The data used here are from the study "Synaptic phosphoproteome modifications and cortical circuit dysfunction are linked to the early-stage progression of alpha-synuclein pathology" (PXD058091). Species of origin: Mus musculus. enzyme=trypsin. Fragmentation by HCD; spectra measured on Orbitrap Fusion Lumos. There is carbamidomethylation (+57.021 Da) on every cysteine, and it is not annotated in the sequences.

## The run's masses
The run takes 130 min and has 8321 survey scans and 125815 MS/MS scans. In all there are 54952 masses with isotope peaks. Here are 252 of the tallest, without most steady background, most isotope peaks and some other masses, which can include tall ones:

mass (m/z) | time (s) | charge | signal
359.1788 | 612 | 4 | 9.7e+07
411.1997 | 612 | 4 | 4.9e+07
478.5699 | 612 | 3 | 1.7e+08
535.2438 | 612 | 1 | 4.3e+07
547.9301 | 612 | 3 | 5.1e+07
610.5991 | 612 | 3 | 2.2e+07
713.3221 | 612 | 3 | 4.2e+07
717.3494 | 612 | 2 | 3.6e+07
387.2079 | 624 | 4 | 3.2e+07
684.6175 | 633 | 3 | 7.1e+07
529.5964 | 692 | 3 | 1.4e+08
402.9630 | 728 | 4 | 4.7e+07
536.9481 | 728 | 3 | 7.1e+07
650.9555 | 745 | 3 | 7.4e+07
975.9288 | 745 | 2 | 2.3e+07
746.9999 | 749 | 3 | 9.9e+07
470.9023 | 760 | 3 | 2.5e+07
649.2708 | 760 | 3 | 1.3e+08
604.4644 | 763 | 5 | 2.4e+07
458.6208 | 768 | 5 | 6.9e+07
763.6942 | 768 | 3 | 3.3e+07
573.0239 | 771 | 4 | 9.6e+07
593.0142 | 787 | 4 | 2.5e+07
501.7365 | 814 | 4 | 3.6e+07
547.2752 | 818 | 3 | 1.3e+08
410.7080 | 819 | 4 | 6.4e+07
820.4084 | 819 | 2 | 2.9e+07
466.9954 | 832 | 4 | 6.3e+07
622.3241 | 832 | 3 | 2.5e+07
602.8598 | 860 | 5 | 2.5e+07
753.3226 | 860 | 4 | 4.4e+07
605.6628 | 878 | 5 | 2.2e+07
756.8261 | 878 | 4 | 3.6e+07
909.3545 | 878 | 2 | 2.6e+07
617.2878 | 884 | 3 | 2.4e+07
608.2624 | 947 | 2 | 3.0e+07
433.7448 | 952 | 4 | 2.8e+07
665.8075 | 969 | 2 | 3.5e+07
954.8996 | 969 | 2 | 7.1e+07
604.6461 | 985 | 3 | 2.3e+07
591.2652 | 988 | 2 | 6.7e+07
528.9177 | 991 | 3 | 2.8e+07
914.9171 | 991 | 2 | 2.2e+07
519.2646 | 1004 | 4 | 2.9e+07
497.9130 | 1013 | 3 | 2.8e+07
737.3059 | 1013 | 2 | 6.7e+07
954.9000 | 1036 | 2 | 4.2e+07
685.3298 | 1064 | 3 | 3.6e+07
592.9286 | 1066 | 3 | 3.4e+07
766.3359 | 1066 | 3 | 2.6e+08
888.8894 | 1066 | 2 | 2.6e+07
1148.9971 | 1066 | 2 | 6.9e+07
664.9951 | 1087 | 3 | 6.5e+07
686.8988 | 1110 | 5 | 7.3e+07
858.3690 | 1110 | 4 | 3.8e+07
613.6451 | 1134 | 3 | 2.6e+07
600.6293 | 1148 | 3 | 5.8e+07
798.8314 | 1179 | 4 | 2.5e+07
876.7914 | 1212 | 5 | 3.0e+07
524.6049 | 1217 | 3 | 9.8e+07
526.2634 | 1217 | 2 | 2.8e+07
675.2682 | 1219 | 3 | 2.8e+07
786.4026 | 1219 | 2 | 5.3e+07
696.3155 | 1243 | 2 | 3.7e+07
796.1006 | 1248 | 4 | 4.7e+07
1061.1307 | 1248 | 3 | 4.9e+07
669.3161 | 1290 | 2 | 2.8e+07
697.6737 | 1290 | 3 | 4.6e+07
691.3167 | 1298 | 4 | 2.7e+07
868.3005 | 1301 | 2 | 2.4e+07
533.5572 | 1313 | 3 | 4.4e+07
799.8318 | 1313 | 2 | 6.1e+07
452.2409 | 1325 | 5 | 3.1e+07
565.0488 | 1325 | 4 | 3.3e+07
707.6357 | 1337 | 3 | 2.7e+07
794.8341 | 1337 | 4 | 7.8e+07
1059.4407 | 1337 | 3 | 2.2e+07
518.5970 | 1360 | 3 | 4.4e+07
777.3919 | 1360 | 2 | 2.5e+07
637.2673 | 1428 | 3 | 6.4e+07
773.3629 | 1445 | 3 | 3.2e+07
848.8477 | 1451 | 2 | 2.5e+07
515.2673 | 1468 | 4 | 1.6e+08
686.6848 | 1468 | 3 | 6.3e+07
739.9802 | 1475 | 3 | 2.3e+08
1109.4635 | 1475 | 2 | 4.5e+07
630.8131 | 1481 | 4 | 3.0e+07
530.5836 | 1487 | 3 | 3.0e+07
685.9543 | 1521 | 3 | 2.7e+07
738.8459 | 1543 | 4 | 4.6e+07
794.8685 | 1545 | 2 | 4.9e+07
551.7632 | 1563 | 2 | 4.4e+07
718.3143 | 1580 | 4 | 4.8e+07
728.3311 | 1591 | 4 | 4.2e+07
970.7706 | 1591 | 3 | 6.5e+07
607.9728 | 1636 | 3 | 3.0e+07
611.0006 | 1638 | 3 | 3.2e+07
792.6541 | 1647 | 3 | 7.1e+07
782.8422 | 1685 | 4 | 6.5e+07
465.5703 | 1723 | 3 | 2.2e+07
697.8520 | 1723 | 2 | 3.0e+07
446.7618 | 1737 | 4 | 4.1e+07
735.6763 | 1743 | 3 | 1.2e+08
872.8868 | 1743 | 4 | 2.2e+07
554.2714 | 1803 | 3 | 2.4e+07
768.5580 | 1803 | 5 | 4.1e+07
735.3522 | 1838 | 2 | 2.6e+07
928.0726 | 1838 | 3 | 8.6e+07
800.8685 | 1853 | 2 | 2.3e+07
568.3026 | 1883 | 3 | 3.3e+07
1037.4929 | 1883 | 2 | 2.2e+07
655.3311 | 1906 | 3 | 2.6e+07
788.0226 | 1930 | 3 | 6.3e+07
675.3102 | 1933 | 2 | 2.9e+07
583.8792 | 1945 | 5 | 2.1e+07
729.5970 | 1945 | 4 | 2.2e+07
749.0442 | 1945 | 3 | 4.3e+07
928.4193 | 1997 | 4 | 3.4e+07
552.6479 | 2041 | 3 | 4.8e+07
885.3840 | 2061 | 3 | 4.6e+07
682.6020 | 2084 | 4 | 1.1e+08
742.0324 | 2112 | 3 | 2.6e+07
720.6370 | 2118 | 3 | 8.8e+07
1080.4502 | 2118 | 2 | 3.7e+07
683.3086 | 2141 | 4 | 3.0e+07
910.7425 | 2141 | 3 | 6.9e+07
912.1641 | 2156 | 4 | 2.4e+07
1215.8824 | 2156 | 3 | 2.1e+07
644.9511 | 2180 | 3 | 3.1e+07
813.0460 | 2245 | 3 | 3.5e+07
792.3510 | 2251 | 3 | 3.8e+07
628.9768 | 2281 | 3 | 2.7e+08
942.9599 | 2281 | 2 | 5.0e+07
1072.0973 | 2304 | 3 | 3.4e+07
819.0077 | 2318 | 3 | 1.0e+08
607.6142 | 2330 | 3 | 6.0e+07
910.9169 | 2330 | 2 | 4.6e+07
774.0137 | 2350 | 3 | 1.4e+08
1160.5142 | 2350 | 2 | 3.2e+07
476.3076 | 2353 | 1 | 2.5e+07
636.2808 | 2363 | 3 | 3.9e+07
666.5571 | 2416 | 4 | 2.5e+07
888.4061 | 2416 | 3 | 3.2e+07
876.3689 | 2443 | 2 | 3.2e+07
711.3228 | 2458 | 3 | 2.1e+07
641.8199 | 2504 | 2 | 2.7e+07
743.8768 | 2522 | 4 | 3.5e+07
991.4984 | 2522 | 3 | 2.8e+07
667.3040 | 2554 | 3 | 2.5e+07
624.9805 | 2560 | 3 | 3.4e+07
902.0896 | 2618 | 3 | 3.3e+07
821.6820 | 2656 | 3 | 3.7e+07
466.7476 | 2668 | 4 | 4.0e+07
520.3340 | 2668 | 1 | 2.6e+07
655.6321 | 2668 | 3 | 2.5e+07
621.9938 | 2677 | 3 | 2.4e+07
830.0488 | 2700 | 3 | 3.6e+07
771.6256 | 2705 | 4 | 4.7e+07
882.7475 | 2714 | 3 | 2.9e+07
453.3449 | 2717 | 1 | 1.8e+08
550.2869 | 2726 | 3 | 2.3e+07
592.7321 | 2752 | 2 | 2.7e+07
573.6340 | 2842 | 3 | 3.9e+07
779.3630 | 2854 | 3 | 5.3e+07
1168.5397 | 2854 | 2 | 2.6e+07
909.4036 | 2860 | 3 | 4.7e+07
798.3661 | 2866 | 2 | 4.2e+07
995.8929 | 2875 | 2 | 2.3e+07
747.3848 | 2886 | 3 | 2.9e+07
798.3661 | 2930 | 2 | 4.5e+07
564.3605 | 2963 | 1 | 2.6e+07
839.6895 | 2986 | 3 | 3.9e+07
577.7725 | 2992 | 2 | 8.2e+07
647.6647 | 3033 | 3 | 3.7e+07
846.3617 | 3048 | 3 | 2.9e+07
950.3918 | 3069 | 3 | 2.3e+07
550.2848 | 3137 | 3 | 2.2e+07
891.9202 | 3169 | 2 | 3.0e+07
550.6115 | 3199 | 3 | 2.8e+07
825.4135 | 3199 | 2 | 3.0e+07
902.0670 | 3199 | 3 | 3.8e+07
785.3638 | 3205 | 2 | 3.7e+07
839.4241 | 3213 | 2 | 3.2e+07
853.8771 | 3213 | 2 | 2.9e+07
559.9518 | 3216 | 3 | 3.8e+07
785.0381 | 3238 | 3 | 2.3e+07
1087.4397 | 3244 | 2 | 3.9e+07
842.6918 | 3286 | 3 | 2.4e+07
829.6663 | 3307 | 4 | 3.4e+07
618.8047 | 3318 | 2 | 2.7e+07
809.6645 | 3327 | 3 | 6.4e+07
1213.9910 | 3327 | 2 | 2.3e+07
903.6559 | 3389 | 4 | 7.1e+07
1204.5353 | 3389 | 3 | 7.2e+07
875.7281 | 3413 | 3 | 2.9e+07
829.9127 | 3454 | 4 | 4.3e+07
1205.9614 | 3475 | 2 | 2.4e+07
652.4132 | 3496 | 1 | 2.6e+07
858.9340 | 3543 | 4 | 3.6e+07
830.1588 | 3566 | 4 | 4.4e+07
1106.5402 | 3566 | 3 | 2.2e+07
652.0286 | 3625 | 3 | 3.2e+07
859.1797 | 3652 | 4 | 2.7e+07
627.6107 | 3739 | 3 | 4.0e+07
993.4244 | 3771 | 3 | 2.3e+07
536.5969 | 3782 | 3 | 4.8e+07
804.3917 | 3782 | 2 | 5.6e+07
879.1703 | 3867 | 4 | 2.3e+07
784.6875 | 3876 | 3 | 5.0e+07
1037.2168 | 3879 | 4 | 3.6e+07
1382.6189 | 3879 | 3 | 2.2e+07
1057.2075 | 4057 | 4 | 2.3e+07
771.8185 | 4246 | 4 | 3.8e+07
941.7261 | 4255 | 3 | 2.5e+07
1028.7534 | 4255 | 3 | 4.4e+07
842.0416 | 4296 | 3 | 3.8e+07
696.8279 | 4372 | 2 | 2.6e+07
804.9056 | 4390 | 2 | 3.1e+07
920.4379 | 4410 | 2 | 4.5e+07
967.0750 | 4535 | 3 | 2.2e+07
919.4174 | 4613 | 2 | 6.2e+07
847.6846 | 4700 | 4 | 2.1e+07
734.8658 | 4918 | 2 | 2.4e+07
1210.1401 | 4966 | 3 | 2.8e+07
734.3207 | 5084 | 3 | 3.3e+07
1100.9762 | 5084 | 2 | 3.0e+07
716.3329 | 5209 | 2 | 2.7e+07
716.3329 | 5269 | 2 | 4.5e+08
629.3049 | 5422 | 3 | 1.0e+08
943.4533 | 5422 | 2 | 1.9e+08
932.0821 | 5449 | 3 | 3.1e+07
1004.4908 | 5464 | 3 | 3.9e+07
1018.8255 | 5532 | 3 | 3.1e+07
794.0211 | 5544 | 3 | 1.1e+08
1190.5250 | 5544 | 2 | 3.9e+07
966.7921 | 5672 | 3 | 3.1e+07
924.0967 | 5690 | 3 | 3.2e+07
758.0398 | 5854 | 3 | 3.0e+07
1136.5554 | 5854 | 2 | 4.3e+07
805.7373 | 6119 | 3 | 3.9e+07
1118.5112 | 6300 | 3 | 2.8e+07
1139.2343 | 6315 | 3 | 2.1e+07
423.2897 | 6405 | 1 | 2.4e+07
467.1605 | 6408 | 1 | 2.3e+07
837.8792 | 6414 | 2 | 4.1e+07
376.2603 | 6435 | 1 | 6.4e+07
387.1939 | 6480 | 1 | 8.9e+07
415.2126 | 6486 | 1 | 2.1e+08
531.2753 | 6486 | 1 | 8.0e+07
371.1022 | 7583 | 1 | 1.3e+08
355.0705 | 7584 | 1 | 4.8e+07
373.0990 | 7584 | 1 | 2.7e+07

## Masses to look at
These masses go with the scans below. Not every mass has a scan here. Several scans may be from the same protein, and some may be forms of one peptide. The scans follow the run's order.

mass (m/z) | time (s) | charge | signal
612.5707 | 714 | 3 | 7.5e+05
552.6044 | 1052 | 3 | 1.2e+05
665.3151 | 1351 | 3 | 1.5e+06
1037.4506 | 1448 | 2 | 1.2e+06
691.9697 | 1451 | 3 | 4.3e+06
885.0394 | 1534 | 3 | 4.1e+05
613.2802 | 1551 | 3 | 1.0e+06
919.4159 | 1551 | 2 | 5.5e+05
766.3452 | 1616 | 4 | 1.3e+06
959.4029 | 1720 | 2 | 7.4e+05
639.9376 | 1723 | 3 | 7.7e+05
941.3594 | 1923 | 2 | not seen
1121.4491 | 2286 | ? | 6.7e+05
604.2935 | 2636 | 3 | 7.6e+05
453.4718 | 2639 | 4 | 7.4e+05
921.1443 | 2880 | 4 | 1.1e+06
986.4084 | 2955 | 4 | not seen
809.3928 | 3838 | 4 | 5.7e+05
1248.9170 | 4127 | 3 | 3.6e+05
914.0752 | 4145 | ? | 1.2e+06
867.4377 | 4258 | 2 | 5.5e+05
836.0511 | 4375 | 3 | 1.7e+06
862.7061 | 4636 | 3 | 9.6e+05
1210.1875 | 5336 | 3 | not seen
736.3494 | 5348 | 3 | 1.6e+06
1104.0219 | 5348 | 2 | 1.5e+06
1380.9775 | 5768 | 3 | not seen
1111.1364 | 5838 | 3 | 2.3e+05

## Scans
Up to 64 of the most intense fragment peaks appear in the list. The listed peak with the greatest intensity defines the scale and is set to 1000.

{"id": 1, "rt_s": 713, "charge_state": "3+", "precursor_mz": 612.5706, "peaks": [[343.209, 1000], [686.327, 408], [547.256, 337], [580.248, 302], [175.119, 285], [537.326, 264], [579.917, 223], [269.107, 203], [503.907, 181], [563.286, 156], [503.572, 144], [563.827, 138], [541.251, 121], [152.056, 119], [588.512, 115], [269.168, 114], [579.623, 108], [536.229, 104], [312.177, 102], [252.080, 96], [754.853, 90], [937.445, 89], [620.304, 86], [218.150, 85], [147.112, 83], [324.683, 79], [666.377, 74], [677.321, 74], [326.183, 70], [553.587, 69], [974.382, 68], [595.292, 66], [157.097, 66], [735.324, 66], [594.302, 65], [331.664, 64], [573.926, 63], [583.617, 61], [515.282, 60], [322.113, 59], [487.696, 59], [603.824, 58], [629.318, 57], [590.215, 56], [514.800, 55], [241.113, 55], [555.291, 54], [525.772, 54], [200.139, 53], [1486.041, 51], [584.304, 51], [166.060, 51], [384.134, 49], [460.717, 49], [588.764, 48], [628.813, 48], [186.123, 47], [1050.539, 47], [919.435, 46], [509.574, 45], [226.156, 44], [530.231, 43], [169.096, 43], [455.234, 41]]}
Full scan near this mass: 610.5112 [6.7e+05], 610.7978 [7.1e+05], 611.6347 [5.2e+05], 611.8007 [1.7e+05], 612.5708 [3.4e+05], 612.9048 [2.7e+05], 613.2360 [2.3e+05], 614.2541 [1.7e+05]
Assigned peaks: 175.119 y1; 241.113 a2; 269.107 b2; 269.168 y4++; 312.177 y2; 324.683 y5-H2O++; 384.134 b3; 525.772 y9-H3PO4++; 537.326 y4; 579.917 parent-H3PO4+++; 580.248 parent-H3PO4+++ iso1; 590.215 b5-H3PO4; 594.302 y10-H3PO4++; 666.377 y5; 735.324 y12-H3PO4++; 937.445 y8-H3PO4; 1050.539 y9-H3PO4
Best candidate: MHDS(+79.97)HLS(+79.97)SDEPKHR
Posterior probability: 50%
Lower-ranked matches: MHDS(+79.97)HLSS(+79.97)DEPKHR (confidence 45%)
The doubt is over which residue is modified.
Protein: Excitatory amino acid transporter 2 (Slc1a2, P43006)

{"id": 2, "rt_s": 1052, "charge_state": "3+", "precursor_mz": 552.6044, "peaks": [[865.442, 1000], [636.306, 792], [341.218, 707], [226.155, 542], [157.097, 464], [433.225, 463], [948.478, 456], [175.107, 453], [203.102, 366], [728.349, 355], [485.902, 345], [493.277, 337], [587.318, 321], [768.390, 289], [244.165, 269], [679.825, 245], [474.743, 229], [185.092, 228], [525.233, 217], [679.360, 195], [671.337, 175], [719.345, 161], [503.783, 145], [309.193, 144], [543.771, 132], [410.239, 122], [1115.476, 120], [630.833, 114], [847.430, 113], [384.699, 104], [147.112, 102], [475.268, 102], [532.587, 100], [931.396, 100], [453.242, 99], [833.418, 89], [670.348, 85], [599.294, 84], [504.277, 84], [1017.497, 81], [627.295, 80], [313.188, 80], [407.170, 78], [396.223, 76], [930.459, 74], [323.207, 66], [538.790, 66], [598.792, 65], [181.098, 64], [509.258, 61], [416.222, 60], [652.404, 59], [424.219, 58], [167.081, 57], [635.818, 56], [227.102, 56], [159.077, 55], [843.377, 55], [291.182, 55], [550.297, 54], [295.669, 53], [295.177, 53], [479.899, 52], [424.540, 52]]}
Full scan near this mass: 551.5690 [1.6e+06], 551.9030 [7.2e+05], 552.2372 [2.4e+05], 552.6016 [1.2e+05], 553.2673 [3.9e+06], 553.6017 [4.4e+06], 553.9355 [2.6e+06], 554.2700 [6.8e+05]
Assigned peaks: 147.112 y1; 424.219 y7++; 474.743 y8++; 719.345 y6; 847.430 y7; 930.459 y8-H2O; 948.478 y8
Best candidate: DLRYCTKHYNTGK
Posterior probability: 90%
Protein: Glycine receptor subunit alpha-1 (Glra1, Q64018) (or a close relative)

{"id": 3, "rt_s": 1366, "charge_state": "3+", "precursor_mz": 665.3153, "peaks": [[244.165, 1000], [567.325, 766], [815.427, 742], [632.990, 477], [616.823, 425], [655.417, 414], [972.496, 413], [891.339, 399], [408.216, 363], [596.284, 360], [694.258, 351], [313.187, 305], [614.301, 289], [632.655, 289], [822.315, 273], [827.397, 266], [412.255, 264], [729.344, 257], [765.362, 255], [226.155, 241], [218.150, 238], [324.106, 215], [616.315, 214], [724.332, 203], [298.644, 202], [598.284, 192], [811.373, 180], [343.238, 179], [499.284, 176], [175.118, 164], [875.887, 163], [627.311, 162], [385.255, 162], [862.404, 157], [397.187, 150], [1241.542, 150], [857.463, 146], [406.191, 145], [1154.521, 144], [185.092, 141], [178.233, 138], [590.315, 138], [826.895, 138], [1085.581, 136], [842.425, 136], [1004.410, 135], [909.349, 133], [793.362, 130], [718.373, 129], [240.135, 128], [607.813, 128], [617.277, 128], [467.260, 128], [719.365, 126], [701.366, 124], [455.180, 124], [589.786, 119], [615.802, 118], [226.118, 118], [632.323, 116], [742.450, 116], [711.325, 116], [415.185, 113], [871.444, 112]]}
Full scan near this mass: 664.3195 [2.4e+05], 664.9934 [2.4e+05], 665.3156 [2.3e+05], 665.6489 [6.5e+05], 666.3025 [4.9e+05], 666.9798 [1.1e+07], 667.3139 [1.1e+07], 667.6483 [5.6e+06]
Assigned peaks: 185.092 internal PS; 226.155 y2-H2O; 244.165 y2; 298.644 b6-H3PO4++; 313.187 internal PSK; 324.106 b2; 343.238 y3; 406.191 b8-H3PO4++; 412.255 internal PSKV; 455.180 b8++; 596.284 b6-H3PO4; 632.655 parent-H3PO4+++; 632.990 parent-H3PO4+++ iso1; 655.417 y6; 694.258 b6; 724.332 b7-H3PO4; 742.450 y7; 811.373 b8-H3PO4; 822.315 b7; 826.895 b16-H3PO4++; 827.397 y16-NH3++; 857.463 y8; 875.887 b16++; 891.339 b8-H2O; 909.349 b8; 972.496 y9; 1004.410 b9-H2O; 1085.581 y10; 1154.521 b11-H3PO4; 1241.542 b12-H3PO4
Best candidate: RS(+79.97)PSADQSLDDSPSKVPK
Posterior probability: 95%
Protein: Potassium voltage-gated channel subfamily KQT member 2 (Kcnq2, Q9Z351)

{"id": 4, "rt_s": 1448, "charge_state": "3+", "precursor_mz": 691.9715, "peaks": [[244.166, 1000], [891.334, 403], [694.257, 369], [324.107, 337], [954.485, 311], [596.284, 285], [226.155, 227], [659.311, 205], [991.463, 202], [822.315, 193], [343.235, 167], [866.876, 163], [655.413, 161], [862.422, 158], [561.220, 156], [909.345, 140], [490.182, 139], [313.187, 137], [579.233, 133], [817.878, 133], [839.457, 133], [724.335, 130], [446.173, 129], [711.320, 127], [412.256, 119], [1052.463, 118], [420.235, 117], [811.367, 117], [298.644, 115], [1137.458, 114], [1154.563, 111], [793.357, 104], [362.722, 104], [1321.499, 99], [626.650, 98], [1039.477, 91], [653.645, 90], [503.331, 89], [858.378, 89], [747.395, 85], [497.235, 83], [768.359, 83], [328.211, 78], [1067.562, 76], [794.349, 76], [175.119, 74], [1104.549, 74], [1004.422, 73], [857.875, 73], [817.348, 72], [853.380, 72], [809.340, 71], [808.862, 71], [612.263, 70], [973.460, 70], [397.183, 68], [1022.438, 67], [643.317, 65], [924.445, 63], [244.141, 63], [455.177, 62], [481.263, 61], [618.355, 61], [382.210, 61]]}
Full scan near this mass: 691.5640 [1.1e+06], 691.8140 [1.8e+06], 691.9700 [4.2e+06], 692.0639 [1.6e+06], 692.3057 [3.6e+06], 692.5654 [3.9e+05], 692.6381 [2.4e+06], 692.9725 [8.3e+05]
Relative to scan 3, this peptide measures about 79.97 Da heavier. The peaks in common include that scan's b2, b6, b7, b8, b8++, y2, y3 and y6. Moved by the same mass: that scan's y9 to 1052.463.
Assigned peaks: 226.155 y2-H2O; 244.166 y2; 298.644 b6-H3PO4++; 313.187 internal PSK; 324.107 b2; 328.211 y6++; 343.235 y3; 362.722 y7-H3PO4++; 412.256 internal PSKV; 420.235 y8-H3PO4++; 446.173 b8-H2O++; 455.177 b8++; 490.182 b4-H2O; 561.220 b5-H2O; 579.233 b5; 596.284 b6-H3PO4; 655.413 y6; 659.311 parent-H3PO4+++; 694.257 b6; 724.335 b7-H3PO4; 811.367 b8-H3PO4; 817.348 b15-H3PO4++; 822.315 b7; 839.457 y8-H3PO4; 866.876 b16-H3PO4++; 891.334 b8-H2O; 909.345 b8; 924.445 b9-H3PO4; 954.485 y9-H3PO4; 1004.422 b9-H2O; 1022.438 b9; 1039.477 b10-H3PO4; 1052.463 y9; 1137.458 b10; 1321.499 b12-H3PO4
Best candidate: RS(+79.97)PSADQSLDDS(+79.97)PSKVPK
Posterior probability: 95%
Lower-ranked matches: RSPS(+79.97)ADQSLDDS(+79.97)PSKVPK (confidence 5%)
The doubt is over which residue is modified.
Protein: Potassium voltage-gated channel subfamily KQT member 2 (Kcnq2, Q9Z351)

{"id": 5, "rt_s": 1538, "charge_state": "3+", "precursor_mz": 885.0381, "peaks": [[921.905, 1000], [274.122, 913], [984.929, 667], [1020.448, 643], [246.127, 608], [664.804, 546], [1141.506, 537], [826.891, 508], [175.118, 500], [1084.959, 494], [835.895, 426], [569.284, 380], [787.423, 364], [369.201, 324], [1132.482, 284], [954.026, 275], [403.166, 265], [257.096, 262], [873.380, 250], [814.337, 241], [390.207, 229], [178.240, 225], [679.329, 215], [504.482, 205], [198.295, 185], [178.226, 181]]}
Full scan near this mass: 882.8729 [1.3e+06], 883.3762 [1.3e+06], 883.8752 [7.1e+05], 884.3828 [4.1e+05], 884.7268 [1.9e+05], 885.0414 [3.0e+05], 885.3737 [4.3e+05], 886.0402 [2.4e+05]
Assigned peaks: 175.118 y1; 246.127 a2; 274.122 b2; 369.201 y3; 403.166 internal CLE; 569.284 y5; 664.804 y12++; 814.337 y16-NH3++; 873.380 y17++; 921.905 y18++; 984.929 y20-H3PO4++; 1020.448 y21-H3PO4++; 1084.959 y22-H3PO4++; 1141.506 y23-H3PO4++
Best candidate: ICLEAGS(+79.97)PTGSGDQSSRGEDAEGHR
Posterior probability: 90%
Protein: APC membrane recruitment protein 2 (Amer2, Q8CCJ4)

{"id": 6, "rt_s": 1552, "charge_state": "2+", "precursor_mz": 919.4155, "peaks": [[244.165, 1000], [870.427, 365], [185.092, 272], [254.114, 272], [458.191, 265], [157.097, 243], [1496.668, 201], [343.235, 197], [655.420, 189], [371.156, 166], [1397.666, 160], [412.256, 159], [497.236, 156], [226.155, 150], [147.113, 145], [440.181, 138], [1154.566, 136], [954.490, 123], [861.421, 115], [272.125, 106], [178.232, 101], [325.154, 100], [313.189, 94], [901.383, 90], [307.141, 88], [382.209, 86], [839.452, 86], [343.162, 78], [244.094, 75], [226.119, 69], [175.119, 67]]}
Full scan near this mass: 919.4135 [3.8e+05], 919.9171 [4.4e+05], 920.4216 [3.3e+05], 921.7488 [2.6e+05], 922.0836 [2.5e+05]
Against scan 3, the neutral mass is about 156.11 Da lighter. Shared peaks include that scan's y2, y3 and y6.
Assigned peaks: 147.113 y1; 157.097 a2; 185.092 b2; 226.155 y2-H2O; 244.094 internal DQ; 244.165 y2; 254.114 b3-H2O; 272.125 b3; 313.189 internal PSK; 325.154 b4-H2O; 343.162 b4; 343.235 y3; 371.156 internal PSAD; 412.256 internal PSKV; 440.181 b5-H2O; 458.191 b5; 655.420 y6; 839.452 y8-H3PO4; 870.427 parent-H3PO4++; 901.383 b9; 954.490 y9-H3PO4
Best candidate: SPSADQSLDDS(+79.97)PSKVPK
Posterior probability: 98%
Protein: Potassium voltage-gated channel subfamily KQT member 2 (Kcnq2, Q9Z351)

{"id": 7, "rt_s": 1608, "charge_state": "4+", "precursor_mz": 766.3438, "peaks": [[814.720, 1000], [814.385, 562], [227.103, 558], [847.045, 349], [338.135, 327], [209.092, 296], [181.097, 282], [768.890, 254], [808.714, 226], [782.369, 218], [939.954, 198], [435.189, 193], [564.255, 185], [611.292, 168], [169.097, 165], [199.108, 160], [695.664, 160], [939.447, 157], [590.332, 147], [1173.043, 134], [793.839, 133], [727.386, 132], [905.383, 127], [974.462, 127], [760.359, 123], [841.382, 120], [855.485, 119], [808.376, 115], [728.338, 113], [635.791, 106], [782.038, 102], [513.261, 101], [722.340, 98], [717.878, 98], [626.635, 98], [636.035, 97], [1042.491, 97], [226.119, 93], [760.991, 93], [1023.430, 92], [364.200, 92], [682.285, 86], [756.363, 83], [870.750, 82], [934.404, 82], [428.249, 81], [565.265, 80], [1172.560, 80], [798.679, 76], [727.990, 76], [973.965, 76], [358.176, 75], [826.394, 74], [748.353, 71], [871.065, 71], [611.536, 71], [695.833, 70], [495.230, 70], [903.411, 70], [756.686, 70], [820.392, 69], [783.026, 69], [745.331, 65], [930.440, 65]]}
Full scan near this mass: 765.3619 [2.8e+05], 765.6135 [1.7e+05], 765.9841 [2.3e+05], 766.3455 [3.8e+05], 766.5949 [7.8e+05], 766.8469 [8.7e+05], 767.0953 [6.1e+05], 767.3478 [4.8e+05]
Assigned peaks: 199.108 a2; 209.092 b2-H2O; 227.103 b2; 338.135 b3-H2O; 358.176 internal PPY; 364.200 y6++; 428.249 y7++; 435.189 b4-H2O; 590.332 y5; 626.635 y16+++; 727.386 y6; 727.990 y18+++; 768.890 y13++; 826.394 y14++; 847.045 y21+++; 855.485 y7; 930.440 y16-H2O++; 939.447 y16++; 939.954 y16++ iso1; 973.965 y17-H3PO4++; 974.462 y17-H3PO4++ iso1; 1042.491 y18-H3PO4++; 1172.560 y20-H3PO4++
Best candidate: EPEPAPPYHS(+79.97)PEDSRDHADKHGCIIK
Posterior probability: 90%
Protein: Potassium voltage-gated channel subfamily KQT member 2 (Kcnq2, Q9Z351)

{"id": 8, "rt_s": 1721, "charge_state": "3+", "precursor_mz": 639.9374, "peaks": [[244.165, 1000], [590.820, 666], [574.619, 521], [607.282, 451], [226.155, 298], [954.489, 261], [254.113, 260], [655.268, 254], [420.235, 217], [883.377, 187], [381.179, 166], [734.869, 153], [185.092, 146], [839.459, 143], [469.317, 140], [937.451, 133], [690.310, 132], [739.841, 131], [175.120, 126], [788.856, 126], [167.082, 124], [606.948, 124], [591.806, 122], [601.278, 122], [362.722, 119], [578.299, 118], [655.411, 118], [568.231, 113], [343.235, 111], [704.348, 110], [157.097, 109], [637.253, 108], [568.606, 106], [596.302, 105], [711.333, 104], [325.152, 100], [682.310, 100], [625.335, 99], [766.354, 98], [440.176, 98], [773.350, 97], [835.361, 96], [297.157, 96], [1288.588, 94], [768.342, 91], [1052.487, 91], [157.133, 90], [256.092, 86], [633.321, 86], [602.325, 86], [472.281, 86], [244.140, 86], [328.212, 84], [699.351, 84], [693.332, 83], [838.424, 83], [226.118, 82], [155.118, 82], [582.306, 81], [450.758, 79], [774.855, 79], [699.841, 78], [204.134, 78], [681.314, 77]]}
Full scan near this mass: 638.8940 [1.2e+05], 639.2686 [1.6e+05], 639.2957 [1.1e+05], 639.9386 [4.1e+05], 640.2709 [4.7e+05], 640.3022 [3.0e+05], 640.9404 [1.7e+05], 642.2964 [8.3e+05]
Relative to scan 6, the neutral mass is about 79.97 Da heavier. Recurring here: that scan's y2, y3 and y6.
Assigned peaks: 157.097 internal PS-CO; 167.082 b2-H3PO4; 185.092 internal PS; 226.155 y2-H2O; 244.165 y2; 254.113 b3-H3PO4; 325.152 b4-H3PO4; 328.212 y6++; 343.235 y3; 362.722 y7-H3PO4++; 420.235 y8-H3PO4++; 440.176 b5-H3PO4; 568.231 b6-H3PO4; 607.282 parent-H3PO4+++; 655.268 b7-H3PO4; 655.411 y6; 682.310 y12-NH3++; 699.351 y13-H3PO4++; 734.869 y14-H3PO4++; 768.342 b8-H3PO4; 774.855 y14-H2O++; 839.459 y8-H3PO4; 883.377 b9-H3PO4; 937.451 y8; 954.489 y9-H3PO4; 1052.487 y9
Best candidate: S(+79.97)PSADQSLDDS(+79.97)PSKVPK
Posterior probability: 85%
Lower-ranked matches: SPS(+79.97)ADQSLDDS(+79.97)PSKVPK (confidence 15%)
The doubt is over which residue is modified.
Protein: Potassium voltage-gated channel subfamily KQT member 2 (Kcnq2, Q9Z351)

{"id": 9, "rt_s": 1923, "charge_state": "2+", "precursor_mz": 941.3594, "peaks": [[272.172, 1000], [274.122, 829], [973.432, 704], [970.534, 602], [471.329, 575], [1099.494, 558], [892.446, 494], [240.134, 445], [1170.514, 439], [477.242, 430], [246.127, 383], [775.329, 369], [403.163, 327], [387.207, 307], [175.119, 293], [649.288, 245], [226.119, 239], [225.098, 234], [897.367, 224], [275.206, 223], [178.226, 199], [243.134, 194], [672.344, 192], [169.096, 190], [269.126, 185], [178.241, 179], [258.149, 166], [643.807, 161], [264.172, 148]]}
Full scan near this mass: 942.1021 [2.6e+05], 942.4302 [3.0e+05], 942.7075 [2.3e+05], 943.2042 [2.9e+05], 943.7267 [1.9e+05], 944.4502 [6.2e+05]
Assigned peaks: 175.119 y1; 246.127 a2; 274.122 b2; 387.207 b3; 403.163 internal CLE; 477.242 y4; 649.288 y6; 775.329 y8-H3PO4; 973.432 y10-H3PO4
Best candidate: ICLEAGS(+79.97)PTGS(+79.97)GDQSSR
Posterior probability: 85%
Protein: APC membrane recruitment protein 2 (Amer2, Q8CCJ4)

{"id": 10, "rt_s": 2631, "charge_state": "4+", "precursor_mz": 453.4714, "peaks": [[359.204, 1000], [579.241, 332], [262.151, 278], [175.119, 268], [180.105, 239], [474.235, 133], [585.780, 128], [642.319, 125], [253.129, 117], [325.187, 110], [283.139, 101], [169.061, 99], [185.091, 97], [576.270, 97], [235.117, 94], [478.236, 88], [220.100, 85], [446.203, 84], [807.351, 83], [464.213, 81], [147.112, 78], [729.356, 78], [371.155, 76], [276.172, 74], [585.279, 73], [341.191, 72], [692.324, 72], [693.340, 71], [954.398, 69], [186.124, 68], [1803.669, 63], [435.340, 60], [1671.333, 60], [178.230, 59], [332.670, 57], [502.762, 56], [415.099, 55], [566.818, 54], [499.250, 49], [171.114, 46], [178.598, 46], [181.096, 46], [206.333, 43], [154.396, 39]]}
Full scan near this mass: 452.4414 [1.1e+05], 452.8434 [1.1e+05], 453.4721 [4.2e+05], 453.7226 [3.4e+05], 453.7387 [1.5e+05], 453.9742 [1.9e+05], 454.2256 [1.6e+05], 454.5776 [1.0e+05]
Assigned peaks: 175.119 y1; 180.105 y3++; 185.091 internal SP; 186.124 internal GK; 262.151 y2; 276.172 internal FK; 283.139 b3-H2O; 341.191 y3-H2O; 359.204 y3; 371.155 internal SPAD; 446.203 b4-H2O; 464.213 b4; 474.235 y4; 502.762 y9++; 576.270 b10-H2O++; 579.241 b5; 585.279 b10++; 642.319 y6; 692.324 b6; 729.356 y7; 807.351 b7
Best candidate: DGKYDLDFKSPADPSR
Posterior probability: 99%
Protein: Gamma-enolase (Eno2, P17183)

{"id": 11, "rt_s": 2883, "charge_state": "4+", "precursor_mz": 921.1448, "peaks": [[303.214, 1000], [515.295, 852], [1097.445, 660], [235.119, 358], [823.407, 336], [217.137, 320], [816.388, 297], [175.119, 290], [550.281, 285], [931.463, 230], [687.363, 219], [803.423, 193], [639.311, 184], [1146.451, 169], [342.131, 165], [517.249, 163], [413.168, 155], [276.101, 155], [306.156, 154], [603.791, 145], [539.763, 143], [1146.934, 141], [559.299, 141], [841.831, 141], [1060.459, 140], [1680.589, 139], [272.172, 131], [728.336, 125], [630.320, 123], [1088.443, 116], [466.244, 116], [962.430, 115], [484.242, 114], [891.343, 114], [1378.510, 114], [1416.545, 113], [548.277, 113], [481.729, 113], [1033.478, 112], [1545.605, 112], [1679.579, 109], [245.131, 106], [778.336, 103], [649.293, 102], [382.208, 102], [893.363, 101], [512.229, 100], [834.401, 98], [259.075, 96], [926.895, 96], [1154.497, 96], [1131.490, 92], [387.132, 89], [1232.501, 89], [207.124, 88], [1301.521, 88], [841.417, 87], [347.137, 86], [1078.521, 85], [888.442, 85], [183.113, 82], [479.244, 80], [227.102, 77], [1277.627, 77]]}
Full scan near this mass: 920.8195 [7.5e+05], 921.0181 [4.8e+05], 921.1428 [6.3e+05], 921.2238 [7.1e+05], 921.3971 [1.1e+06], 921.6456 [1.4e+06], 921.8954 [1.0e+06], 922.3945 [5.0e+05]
Assigned peaks: 175.119 y1; 207.124 internal PH-CO; 217.137 a2; 227.102 internal PE; 235.119 internal PH; 245.131 b2; 276.101 internal QM(+15.99); 303.214 y2; 306.156 internal PHA; 342.131 internal PED; 347.137 internal M(+15.99)QA; 382.208 internal PGVQ; 413.168 internal PEDA; 466.244 b9++; 479.244 b4; 515.295 y4; 539.763 b10++; 550.281 b5; 559.299 internal PHAPGV; 603.791 b11++; 630.320 y5; 639.311 b12++; 649.293 internal PEDAVH; 803.423 b8; 816.388 y7; 841.831 y15-H3PO4++; 926.895 y17-H3PO4++; 1060.459 y9; 1078.521 b10; 1097.445 y20-H3PO4++; 1232.501 y11; 1277.627 b12; 1301.521 y12-H3PO4; 1416.545 y13-H3PO4; 1545.605 y14-H3PO4
Best candidate: MLPHAPGVQM(+15.99)QAIPEDAVHEDS(+79.97)GDEDGEDPDKR
Posterior probability: 99%
Protein: Histone deacetylase 2 (Hdac2, P70288)

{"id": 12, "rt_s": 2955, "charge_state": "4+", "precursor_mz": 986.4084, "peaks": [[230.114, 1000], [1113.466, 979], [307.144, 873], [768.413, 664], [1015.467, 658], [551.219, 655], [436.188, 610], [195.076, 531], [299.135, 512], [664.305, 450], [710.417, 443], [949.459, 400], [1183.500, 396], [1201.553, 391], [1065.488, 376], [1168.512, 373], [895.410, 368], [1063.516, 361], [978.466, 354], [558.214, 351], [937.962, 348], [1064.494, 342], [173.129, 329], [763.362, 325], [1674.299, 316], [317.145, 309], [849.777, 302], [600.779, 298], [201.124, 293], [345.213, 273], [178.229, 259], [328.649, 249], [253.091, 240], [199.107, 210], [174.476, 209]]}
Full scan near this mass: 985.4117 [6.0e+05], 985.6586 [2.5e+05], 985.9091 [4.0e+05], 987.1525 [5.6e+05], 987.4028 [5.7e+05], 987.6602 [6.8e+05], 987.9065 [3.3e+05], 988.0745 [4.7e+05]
Assigned peaks: 173.129 internal SI-CO; 201.124 internal SI; 230.114 b2; 299.135 b3-H2O; 307.144 y2; 317.145 b3; 436.188 y3; 551.219 y4; 664.305 y5; 763.362 y6; 949.459 y8; 1064.494 y9; 1065.488 b9; 1201.553 y10
Best candidate: TQSIYDDKNHRES(+79.97)NS(+79.97)NQCVYAAHN(+0.98)SVVIDECK
Posterior probability: 75%
Protein: Excitatory amino acid transporter 2 (Slc1a2, P43006), if the peptide is right

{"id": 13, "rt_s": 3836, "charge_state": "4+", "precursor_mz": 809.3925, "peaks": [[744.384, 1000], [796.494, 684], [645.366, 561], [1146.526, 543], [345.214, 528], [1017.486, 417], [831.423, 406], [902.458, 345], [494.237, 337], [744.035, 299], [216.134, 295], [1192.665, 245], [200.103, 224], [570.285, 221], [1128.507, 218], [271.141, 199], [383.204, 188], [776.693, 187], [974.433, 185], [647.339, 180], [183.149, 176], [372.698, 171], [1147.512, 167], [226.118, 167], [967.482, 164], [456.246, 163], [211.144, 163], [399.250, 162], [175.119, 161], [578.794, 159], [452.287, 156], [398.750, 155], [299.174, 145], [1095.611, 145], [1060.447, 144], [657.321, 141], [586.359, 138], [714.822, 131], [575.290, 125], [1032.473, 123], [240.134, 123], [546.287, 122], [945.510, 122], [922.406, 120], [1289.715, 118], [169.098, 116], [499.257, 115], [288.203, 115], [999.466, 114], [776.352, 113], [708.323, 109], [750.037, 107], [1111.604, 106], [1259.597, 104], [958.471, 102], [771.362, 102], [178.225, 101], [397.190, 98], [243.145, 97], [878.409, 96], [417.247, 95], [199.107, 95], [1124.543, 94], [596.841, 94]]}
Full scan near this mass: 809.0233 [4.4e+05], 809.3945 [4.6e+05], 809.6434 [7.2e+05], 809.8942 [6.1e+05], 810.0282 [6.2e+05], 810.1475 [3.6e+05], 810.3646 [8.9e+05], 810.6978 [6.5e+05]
Assigned peaks: 200.103 b3; 243.145 a4; 271.141 b4; 345.214 y3; 398.750 y7++; 452.287 internal QPLL; 456.246 y4-NH3; 494.237 internal PPGGGQ; 570.285 b7; 586.359 y5; 596.841 y12++; 645.366 y13++; 796.494 y7; 1095.611 y11; 1192.665 y12; 1289.715 y13
Best candidate: GAAAADLLSSS(+79.97)PESQHGGTQPPGGGQPLLQPTK
Posterior probability: 45%
Lower-ranked matches: GAAAADLLS(+79.97)SSPESQHGGTQPPGGGQPLLQPTK (confidence 15%); GAAAADLLSS(+79.97)SPESQHGGTQPPGGGQPLLQPTK (confidence 15%); GAAAADLLSSSPES(+79.97)QHGGTQPPGGGQPLLQPTK (confidence 10%)
The doubt is over which residue is modified.
Protein: Tyrosine-protein phosphatase non-receptor type 23 (Ptpn23, Q6PB44)

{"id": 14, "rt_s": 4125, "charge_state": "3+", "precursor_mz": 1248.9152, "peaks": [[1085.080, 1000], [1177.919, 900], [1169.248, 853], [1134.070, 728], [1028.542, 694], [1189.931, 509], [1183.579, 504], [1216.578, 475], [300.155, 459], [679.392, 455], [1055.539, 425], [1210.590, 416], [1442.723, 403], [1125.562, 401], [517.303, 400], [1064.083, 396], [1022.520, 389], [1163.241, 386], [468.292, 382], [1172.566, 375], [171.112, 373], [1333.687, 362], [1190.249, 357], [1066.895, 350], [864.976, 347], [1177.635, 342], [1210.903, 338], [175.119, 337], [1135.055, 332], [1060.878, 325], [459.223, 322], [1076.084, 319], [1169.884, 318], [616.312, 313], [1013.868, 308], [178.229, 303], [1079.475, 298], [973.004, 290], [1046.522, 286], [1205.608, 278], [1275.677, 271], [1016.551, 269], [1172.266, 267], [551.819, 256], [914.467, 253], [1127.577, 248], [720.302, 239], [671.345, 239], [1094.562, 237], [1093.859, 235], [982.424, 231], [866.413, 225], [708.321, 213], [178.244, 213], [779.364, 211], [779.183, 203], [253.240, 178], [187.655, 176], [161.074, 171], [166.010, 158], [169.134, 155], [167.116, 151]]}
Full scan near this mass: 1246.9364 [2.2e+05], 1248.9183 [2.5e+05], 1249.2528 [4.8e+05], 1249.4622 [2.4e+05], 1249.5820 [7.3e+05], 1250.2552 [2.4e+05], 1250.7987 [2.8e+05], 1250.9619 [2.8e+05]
Assigned peaks: 161.074 a2; 175.119 y1; 459.223 internal PVFD; 468.292 y4; 517.303 y9++; 551.819 y10-H3PO4++; 679.392 y6; 720.302 b7; 864.976 y17-H3PO4++; 1016.551 y9-NH3; 1085.080 y22-H3PO4++; 1125.562 y22-NH3++; 1134.070 y22++; 1183.579 y10-NH3
Best candidate: GMYDGPVFDLTTT(+79.97)PKGGTPAGSTRGS(+79.97)PTRPNPPVR
Posterior probability: 25%
Lower-ranked matches: GMYDGPVFDLT(+79.97)TTPKGGTPAGSTRGS(+79.97)PTRPNPPVR (confidence 5%); GMYDGPVFDLTTT(+79.97)PKGGTPAGS(+79.97)TRGSPTRPNPPVR (confidence 5%)
The doubt is over which residue is modified.
Protein: Dihydropyrimidinase-related protein 3 (Dpysl3, Q62188), if the peptide is right

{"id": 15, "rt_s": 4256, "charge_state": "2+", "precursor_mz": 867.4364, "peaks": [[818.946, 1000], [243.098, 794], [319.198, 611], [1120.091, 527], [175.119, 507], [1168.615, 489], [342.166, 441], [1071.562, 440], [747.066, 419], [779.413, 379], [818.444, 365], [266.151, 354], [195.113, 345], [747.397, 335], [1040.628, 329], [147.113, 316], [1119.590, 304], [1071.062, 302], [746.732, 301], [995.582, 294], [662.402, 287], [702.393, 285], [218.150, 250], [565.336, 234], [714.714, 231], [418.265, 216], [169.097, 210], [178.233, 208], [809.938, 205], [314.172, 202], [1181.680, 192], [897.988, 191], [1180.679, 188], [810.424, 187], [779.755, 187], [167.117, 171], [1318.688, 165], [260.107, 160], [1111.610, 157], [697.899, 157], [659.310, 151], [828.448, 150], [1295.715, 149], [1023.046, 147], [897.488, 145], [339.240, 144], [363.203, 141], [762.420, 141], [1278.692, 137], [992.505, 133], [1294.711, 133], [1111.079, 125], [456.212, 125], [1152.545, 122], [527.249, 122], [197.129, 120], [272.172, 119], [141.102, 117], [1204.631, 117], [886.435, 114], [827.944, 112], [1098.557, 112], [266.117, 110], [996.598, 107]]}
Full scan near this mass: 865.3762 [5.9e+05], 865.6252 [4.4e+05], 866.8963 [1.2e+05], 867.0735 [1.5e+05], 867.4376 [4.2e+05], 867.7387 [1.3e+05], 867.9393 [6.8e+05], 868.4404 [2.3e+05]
Assigned peaks: none
Best candidate: unidentified

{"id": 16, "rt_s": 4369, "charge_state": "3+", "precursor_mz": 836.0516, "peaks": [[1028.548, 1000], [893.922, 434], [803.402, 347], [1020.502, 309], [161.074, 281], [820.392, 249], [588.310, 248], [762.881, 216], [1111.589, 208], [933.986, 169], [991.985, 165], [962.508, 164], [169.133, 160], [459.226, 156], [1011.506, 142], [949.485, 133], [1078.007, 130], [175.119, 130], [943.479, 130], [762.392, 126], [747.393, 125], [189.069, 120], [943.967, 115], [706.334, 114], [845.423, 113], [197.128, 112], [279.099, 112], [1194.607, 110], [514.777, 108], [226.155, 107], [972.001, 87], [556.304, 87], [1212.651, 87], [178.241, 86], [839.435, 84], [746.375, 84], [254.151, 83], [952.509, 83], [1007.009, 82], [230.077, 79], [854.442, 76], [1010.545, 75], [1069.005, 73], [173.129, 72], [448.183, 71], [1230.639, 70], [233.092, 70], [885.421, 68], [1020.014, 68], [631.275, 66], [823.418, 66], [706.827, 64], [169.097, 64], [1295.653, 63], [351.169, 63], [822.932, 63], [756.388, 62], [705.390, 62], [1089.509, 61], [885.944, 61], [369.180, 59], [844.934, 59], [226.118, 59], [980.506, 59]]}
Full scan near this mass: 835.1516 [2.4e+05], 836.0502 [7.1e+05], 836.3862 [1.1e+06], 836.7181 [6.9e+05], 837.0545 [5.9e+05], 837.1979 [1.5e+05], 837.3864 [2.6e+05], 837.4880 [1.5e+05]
Assigned peaks: 161.074 a2; 169.097 internal PA; 169.133 internal PV-CO; 175.119 y1; 189.069 b2; 197.128 internal PV; 226.118 internal PAG; 226.155 internal PK; 254.151 internal GPV; 279.099 internal YD; 369.180 internal DGPV; 459.226 internal PVFD; 514.777 y11++; 556.304 y12-H3PO4++; 588.310 y6; 706.334 y14++; 746.375 y8; 762.881 y15++; 803.402 y9; 820.392 y16++; 844.934 y17-H3PO4++; 885.421 y17-NH3++; 893.922 y17++; 991.985 y19++; 1010.545 y11-H2O; 1020.502 y20++; 1028.548 y11; 1069.005 y21-H2O++; 1078.007 y21++; 1111.589 y12-H3PO4
Best candidate: GMYDGPVFDLTTT(+79.97)PKGGTPAGSTR
Posterior probability: 80%
Lower-ranked matches: GMYDGPVFDLT(+79.97)TTPKGGTPAGSTR (confidence 15%)
The doubt is over which residue is modified.
Protein: Dihydropyrimidinase-related protein 3 (Dpysl3, Q62188)

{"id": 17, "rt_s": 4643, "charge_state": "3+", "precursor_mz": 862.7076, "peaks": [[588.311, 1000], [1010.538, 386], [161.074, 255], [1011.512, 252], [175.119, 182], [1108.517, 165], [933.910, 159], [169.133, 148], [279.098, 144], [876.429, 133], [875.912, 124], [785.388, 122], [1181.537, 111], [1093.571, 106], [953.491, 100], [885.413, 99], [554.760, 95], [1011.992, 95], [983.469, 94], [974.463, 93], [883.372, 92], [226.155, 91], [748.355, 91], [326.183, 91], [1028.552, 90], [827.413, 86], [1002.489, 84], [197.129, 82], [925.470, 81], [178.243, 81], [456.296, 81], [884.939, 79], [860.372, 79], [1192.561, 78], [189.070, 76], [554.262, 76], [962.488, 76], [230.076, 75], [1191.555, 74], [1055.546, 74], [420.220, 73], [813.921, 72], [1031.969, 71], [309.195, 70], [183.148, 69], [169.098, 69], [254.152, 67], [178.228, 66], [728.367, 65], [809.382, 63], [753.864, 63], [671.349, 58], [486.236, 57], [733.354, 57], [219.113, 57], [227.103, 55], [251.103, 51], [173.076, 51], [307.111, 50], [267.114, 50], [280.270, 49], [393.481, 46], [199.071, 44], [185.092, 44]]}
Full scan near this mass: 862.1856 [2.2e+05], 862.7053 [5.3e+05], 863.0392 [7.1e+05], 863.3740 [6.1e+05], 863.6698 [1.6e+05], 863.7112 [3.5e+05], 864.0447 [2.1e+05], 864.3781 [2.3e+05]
Assigned peaks: 161.074 a2; 169.098 internal PA; 169.133 internal PV-CO; 175.119 y1; 189.070 b2; 197.129 internal PV; 226.155 internal PK; 251.103 internal YD-CO; 254.152 internal GPV; 279.098 internal YD; 420.220 y4; 554.760 y11++; 588.311 y6; 671.349 y7-H3PO4; 728.367 y8-H3PO4; 753.864 y15-H3PO4++; 785.388 y9-H3PO4; 860.372 y16++; 883.372 y9; 933.910 y17++; 1010.538 y11-H3PO4; 1031.969 y19++; 1108.517 y11; 1191.555 y12-H3PO4; 1192.561 y12-H3PO4 iso1
Best candidate: GMYDGPVFDLTTT(+79.97)PKGGT(+79.97)PAGSTR
Posterior probability: 80%
Lower-ranked matches: GMYDGPVFDLT(+79.97)TTPKGGT(+79.97)PAGSTR (confidence 15%)
The doubt is over which residue is modified.
Protein: Dihydropyrimidinase-related protein 3 (Dpysl3, Q62188)

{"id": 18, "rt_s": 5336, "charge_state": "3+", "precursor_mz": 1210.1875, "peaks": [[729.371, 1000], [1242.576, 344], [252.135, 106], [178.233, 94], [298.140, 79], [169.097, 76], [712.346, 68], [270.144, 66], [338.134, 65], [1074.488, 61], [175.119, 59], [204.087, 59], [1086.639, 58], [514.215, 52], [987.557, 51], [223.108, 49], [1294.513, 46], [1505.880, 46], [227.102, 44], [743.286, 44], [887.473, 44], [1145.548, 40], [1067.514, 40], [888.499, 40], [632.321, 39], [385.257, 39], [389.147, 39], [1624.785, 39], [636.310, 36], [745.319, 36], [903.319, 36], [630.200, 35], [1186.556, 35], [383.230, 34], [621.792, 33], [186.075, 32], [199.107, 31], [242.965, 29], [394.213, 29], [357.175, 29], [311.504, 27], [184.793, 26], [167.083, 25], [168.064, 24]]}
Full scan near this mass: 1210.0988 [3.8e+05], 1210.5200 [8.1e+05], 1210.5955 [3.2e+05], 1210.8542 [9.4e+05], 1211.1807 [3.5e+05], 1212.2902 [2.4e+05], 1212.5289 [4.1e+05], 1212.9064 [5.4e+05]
Assigned peaks: 169.097 internal PA; 175.119 y1; 199.107 internal EP-CO; 227.102 internal EP; 252.135 internal PAT-H2O; 270.144 internal PAT; 298.140 internal PEA; 357.175 internal GDAL; 383.230 internal PATL; 389.147 internal LCD; 514.215 internal PATED; 621.792 y11++; 630.200 b7-H3PO4; 632.321 y5; 712.346 y6-NH3; 729.371 y6; 743.286 b8-H3PO4; 903.319 b9-H3PO4; 1074.488 y9; 1242.576 y11; 1624.785 y15
Best candidate: DS(+79.97)DSGDALCDLYVEPEASPATLPATEDPPCLSR
Posterior probability: 35%
Lower-ranked matches: DSDS(+79.97)GDALCDLYVEPEASPATLPATEDPPCLSR (confidence 35%); DSDSGDALCDLYVEPEAS(+79.97)PATLPATEDPPCLSR (confidence 15%); DSDSGDALCDLY(+79.97)VEPEASPATLPATEDPPCLSR (confidence 5%)
The doubt is over which residue is modified.
Protein: APC membrane recruitment protein 2 (Amer2, Q8CCJ4)

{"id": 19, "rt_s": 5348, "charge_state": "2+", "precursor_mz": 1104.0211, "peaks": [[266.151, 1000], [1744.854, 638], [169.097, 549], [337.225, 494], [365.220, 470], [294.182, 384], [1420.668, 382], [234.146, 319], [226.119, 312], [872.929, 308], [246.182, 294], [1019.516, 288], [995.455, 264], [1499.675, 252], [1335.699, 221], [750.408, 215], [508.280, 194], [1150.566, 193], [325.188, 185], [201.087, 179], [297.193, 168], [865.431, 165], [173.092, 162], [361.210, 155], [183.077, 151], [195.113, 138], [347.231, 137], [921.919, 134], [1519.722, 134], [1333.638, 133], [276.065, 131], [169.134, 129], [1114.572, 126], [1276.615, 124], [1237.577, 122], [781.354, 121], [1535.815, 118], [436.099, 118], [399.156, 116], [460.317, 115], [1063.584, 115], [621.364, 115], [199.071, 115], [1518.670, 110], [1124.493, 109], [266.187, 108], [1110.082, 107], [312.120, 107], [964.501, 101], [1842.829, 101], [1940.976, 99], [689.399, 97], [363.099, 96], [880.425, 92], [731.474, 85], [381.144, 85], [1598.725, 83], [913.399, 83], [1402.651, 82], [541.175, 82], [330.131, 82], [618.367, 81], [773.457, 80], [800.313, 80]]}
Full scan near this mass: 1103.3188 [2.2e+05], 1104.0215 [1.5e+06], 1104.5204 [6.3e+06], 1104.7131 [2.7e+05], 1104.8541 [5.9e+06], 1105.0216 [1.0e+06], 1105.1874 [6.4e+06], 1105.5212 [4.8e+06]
Assigned peaks: 169.097 b2; 195.113 internal PP; 226.119 internal PGA; 246.182 y2; 266.151 b3; 294.182 internal PPV; 325.188 internal VPGA; 337.225 a4; 361.210 y3; 365.220 b4; 508.280 y4; 621.364 y5; 689.399 b8; 750.408 y6; 865.431 y7; 872.929 y18-H3PO4++; 913.399 y18-NH3++; 921.919 y18++; 964.501 y8; 1019.516 y21-H3PO4++; 1150.566 y10; 1276.615 y12-H3PO4; 1333.638 y13-H3PO4; 1420.668 y14-H3PO4; 1519.722 y15-H3PO4; 1744.854 y18-H3PO4; 1842.829 y18; 1940.976 y20-H3PO4
Best candidate: APPVPGAVSGGS(+79.97)GEVDELFDVK
Posterior probability: 95%
Protein: Coatomer subunit epsilon (Cope, O89079)
Apparently also in the isolation window: EAESCDCLQGFQLTHSLGGGTGSGMGTLLISK (3+), giving 201.087 b2; 234.146 y2; 330.131 b3; 347.231 y3; 460.317 y4; 731.474 y7; 1063.584 y11; 1335.699 y15; 1535.815 y17

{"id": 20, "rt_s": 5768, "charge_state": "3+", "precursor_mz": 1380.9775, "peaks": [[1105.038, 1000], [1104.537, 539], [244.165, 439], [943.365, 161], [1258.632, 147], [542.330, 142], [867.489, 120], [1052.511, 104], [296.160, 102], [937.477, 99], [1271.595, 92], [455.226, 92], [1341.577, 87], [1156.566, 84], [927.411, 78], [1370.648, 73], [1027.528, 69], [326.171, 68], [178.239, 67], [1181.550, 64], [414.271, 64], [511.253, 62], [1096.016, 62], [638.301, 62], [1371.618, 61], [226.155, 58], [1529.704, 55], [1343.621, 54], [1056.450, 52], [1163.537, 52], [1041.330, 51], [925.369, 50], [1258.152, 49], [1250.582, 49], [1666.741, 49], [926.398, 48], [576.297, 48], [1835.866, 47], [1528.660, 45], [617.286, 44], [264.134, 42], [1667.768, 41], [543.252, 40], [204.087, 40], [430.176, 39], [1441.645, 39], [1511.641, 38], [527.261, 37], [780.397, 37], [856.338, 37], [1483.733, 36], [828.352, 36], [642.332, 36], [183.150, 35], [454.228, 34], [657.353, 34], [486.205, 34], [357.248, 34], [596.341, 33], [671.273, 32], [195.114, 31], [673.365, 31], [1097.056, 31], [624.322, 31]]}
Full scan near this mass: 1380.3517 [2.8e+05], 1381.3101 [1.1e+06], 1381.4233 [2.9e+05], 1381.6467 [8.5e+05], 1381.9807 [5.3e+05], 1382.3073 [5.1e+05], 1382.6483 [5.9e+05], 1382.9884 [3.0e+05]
Assigned peaks: 226.155 y2-H2O; 244.165 y2; 296.160 internal PPT; 326.171 internal PLD; 357.248 y3; 414.271 y4; 430.176 internal PMNS; 454.228 internal PLDQ; 455.226 b5-H3PO4; 486.205 internal CPLD; 511.253 internal PLDQG; 542.330 y5; 638.301 internal PPTPMN; 642.332 internal PMNSLV; 657.353 y6; 867.489 y8; 1027.528 y9; 1096.016 y20-NH3++; 1104.537 y20++; 1105.038 y20++ iso1; 1156.566 y10; 1258.152 y23++; 1271.595 y11; 1370.648 y12; 1483.733 y13; 1511.641 b14; 1528.660 b15-H3PO4; 1667.768 y15-NH3; 1835.866 b18-H3PO4
Best candidate: ASNS(+79.97)LISGLSQDEEDPPLPPTPMNSLVDECPLDQGLPK
Posterior probability: 35%
Lower-ranked matches: ASNSLIS(+79.97)GLSQDEEDPPLPPTPMNSLVDECPLDQGLPK (confidence 30%); ASNSLISGLS(+79.97)QDEEDPPLPPTPMNSLVDECPLDQGLPK (confidence 20%); AS(+79.97)NSLISGLSQDEEDPPLPPTPMNSLVDECPLDQGLPK (confidence 5%)
The doubt is over which residue is modified.
Protein: Exopolyphosphatase PRUNE1 (Prune1, Q8BIW1)

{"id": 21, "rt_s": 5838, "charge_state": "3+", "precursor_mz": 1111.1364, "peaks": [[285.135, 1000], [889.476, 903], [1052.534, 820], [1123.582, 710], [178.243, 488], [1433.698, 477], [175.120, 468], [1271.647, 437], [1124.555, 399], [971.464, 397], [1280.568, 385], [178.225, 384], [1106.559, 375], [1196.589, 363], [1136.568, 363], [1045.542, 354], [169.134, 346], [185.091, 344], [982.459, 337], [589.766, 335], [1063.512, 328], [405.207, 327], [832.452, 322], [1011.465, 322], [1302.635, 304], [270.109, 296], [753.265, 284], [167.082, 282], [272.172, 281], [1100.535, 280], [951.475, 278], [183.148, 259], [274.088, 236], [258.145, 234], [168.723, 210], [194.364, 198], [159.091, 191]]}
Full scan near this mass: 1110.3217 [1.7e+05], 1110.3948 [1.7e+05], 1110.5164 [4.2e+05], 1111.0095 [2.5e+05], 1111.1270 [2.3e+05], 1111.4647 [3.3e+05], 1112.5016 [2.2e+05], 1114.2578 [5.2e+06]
Assigned peaks: 175.120 y1; 270.109 b3-H3PO4; 405.207 y3; 832.452 y7; 889.476 y8; 982.459 y17-NH3++; 1052.534 y9; 1106.559 y10-NH3; 1123.582 y10; 1433.698 y12
Best candidate: (+42.01)-ASS(+79.97)DCEGHAGQEGETFLYFAYGSNLLTER
Posterior probability: 45%
Lower-ranked matches: (+42.01)-AS(+79.97)SDCEGHAGQEGETFLYFAYGSNLLTER (confidence 35%); (+42.01)-ASSDCEGHAGQEGET(+79.97)FLYFAYGSNLLTER (confidence 5%)
The doubt is over which residue is modified.
Protein: Gamma-glutamylcyclotransferase (Ggct, Q9D7X8)

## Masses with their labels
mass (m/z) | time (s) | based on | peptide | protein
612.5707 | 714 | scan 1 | MHDS(+79.97)HLS(+79.97)SDEPKHR (site uncertain) | Slc1a2
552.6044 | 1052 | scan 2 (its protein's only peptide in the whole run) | DLRYCTKHYNTGK | Glra1 (or a close relative) (rests on one peptide)
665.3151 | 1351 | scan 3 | RS(+79.97)PSADQSLDDSPSKVPK | Kcnq2
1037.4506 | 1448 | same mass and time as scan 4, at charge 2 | RS(+79.97)PSADQSLDDS(+79.97)PSKVPK (site uncertain) | Kcnq2
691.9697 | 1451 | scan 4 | RS(+79.97)PSADQSLDDS(+79.97)PSKVPK (site uncertain) | Kcnq2
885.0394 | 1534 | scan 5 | ICLEAGS(+79.97)PTGSGDQSSRGEDAEGHR | Amer2
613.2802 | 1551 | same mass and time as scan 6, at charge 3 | SPSADQSLDDS(+79.97)PSKVPK | Kcnq2
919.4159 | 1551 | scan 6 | SPSADQSLDDS(+79.97)PSKVPK | Kcnq2
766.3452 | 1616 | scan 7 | EPEPAPPYHS(+79.97)PEDSRDHADKHGCIIK | Kcnq2
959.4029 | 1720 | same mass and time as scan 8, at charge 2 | S(+79.97)PSADQSLDDS(+79.97)PSKVPK (site uncertain) | Kcnq2
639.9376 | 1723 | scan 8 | S(+79.97)PSADQSLDDS(+79.97)PSKVPK (site uncertain) | Kcnq2
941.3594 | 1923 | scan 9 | ICLEAGS(+79.97)PTGS(+79.97)GDQSSR | Amer2
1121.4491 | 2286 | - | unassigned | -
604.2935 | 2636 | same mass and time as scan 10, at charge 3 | DGKYDLDFKSPADPSR | Eno2
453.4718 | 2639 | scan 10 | DGKYDLDFKSPADPSR | Eno2
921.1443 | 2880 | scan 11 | MLPHAPGVQM(+15.99)QAIPEDAVHEDS(+79.97)GDEDGEDPDKR | Hdac2
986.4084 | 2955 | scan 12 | TQSIYDDKNHRES(+79.97)NS(+79.97)NQCVYAAHN(+0.98)SVVIDECK (uncertain) | Slc1a2, if the peptide is right
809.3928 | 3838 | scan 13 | GAAAADLLSSS(+79.97)PESQHGGTQPPGGGQPLLQPTK (site uncertain) | Ptpn23
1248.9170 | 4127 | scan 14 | GMYDGPVFDLTTT(+79.97)PKGGTPAGSTRGS(+79.97)PTRPNPPVR (only a guess) | Dpysl3, if the peptide is right
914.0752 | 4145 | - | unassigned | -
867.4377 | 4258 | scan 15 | unassigned | -
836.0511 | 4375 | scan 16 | GMYDGPVFDLTTT(+79.97)PKGGTPAGSTR (site uncertain) | Dpysl3
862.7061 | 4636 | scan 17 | GMYDGPVFDLTTT(+79.97)PKGGT(+79.97)PAGSTR (site uncertain) | Dpysl3
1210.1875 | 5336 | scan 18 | DS(+79.97)DSGDALCDLYVEPEASPATLPATEDPPCLSR (site uncertain) | Amer2
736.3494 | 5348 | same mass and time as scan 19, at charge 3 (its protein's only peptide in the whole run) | APPVPGAVSGGS(+79.97)GEVDELFDVK | Cope (rests on one peptide)
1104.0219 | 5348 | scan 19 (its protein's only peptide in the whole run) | APPVPGAVSGGS(+79.97)GEVDELFDVK | Cope (rests on one peptide)
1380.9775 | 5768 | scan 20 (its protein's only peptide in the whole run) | ASNS(+79.97)LISGLSQDEEDPPLPPTPMNSLVDECPLDQGLPK (site uncertain) | Prune1 (rests on one peptide)
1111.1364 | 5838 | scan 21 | (+42.01)-ASS(+79.97)DCEGHAGQEGETFLYFAYGSNLLTER (site uncertain) | Ggct

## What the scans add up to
- Scans 3, 4, 6, 7 and 8: 3 peptides of Potassium voltage-gated channel subfamily KQT member 2 (Kcnq2, Q9Z351). These scans cover residues 437-454 and 672-697 of its 759 residues.
- Scans 5, 9 and 18: 3 peptides of APC membrane recruitment protein 2 (Amer2, Q8CCJ4). These scans cover residues 274-298 and 552-584 of its 672 residues.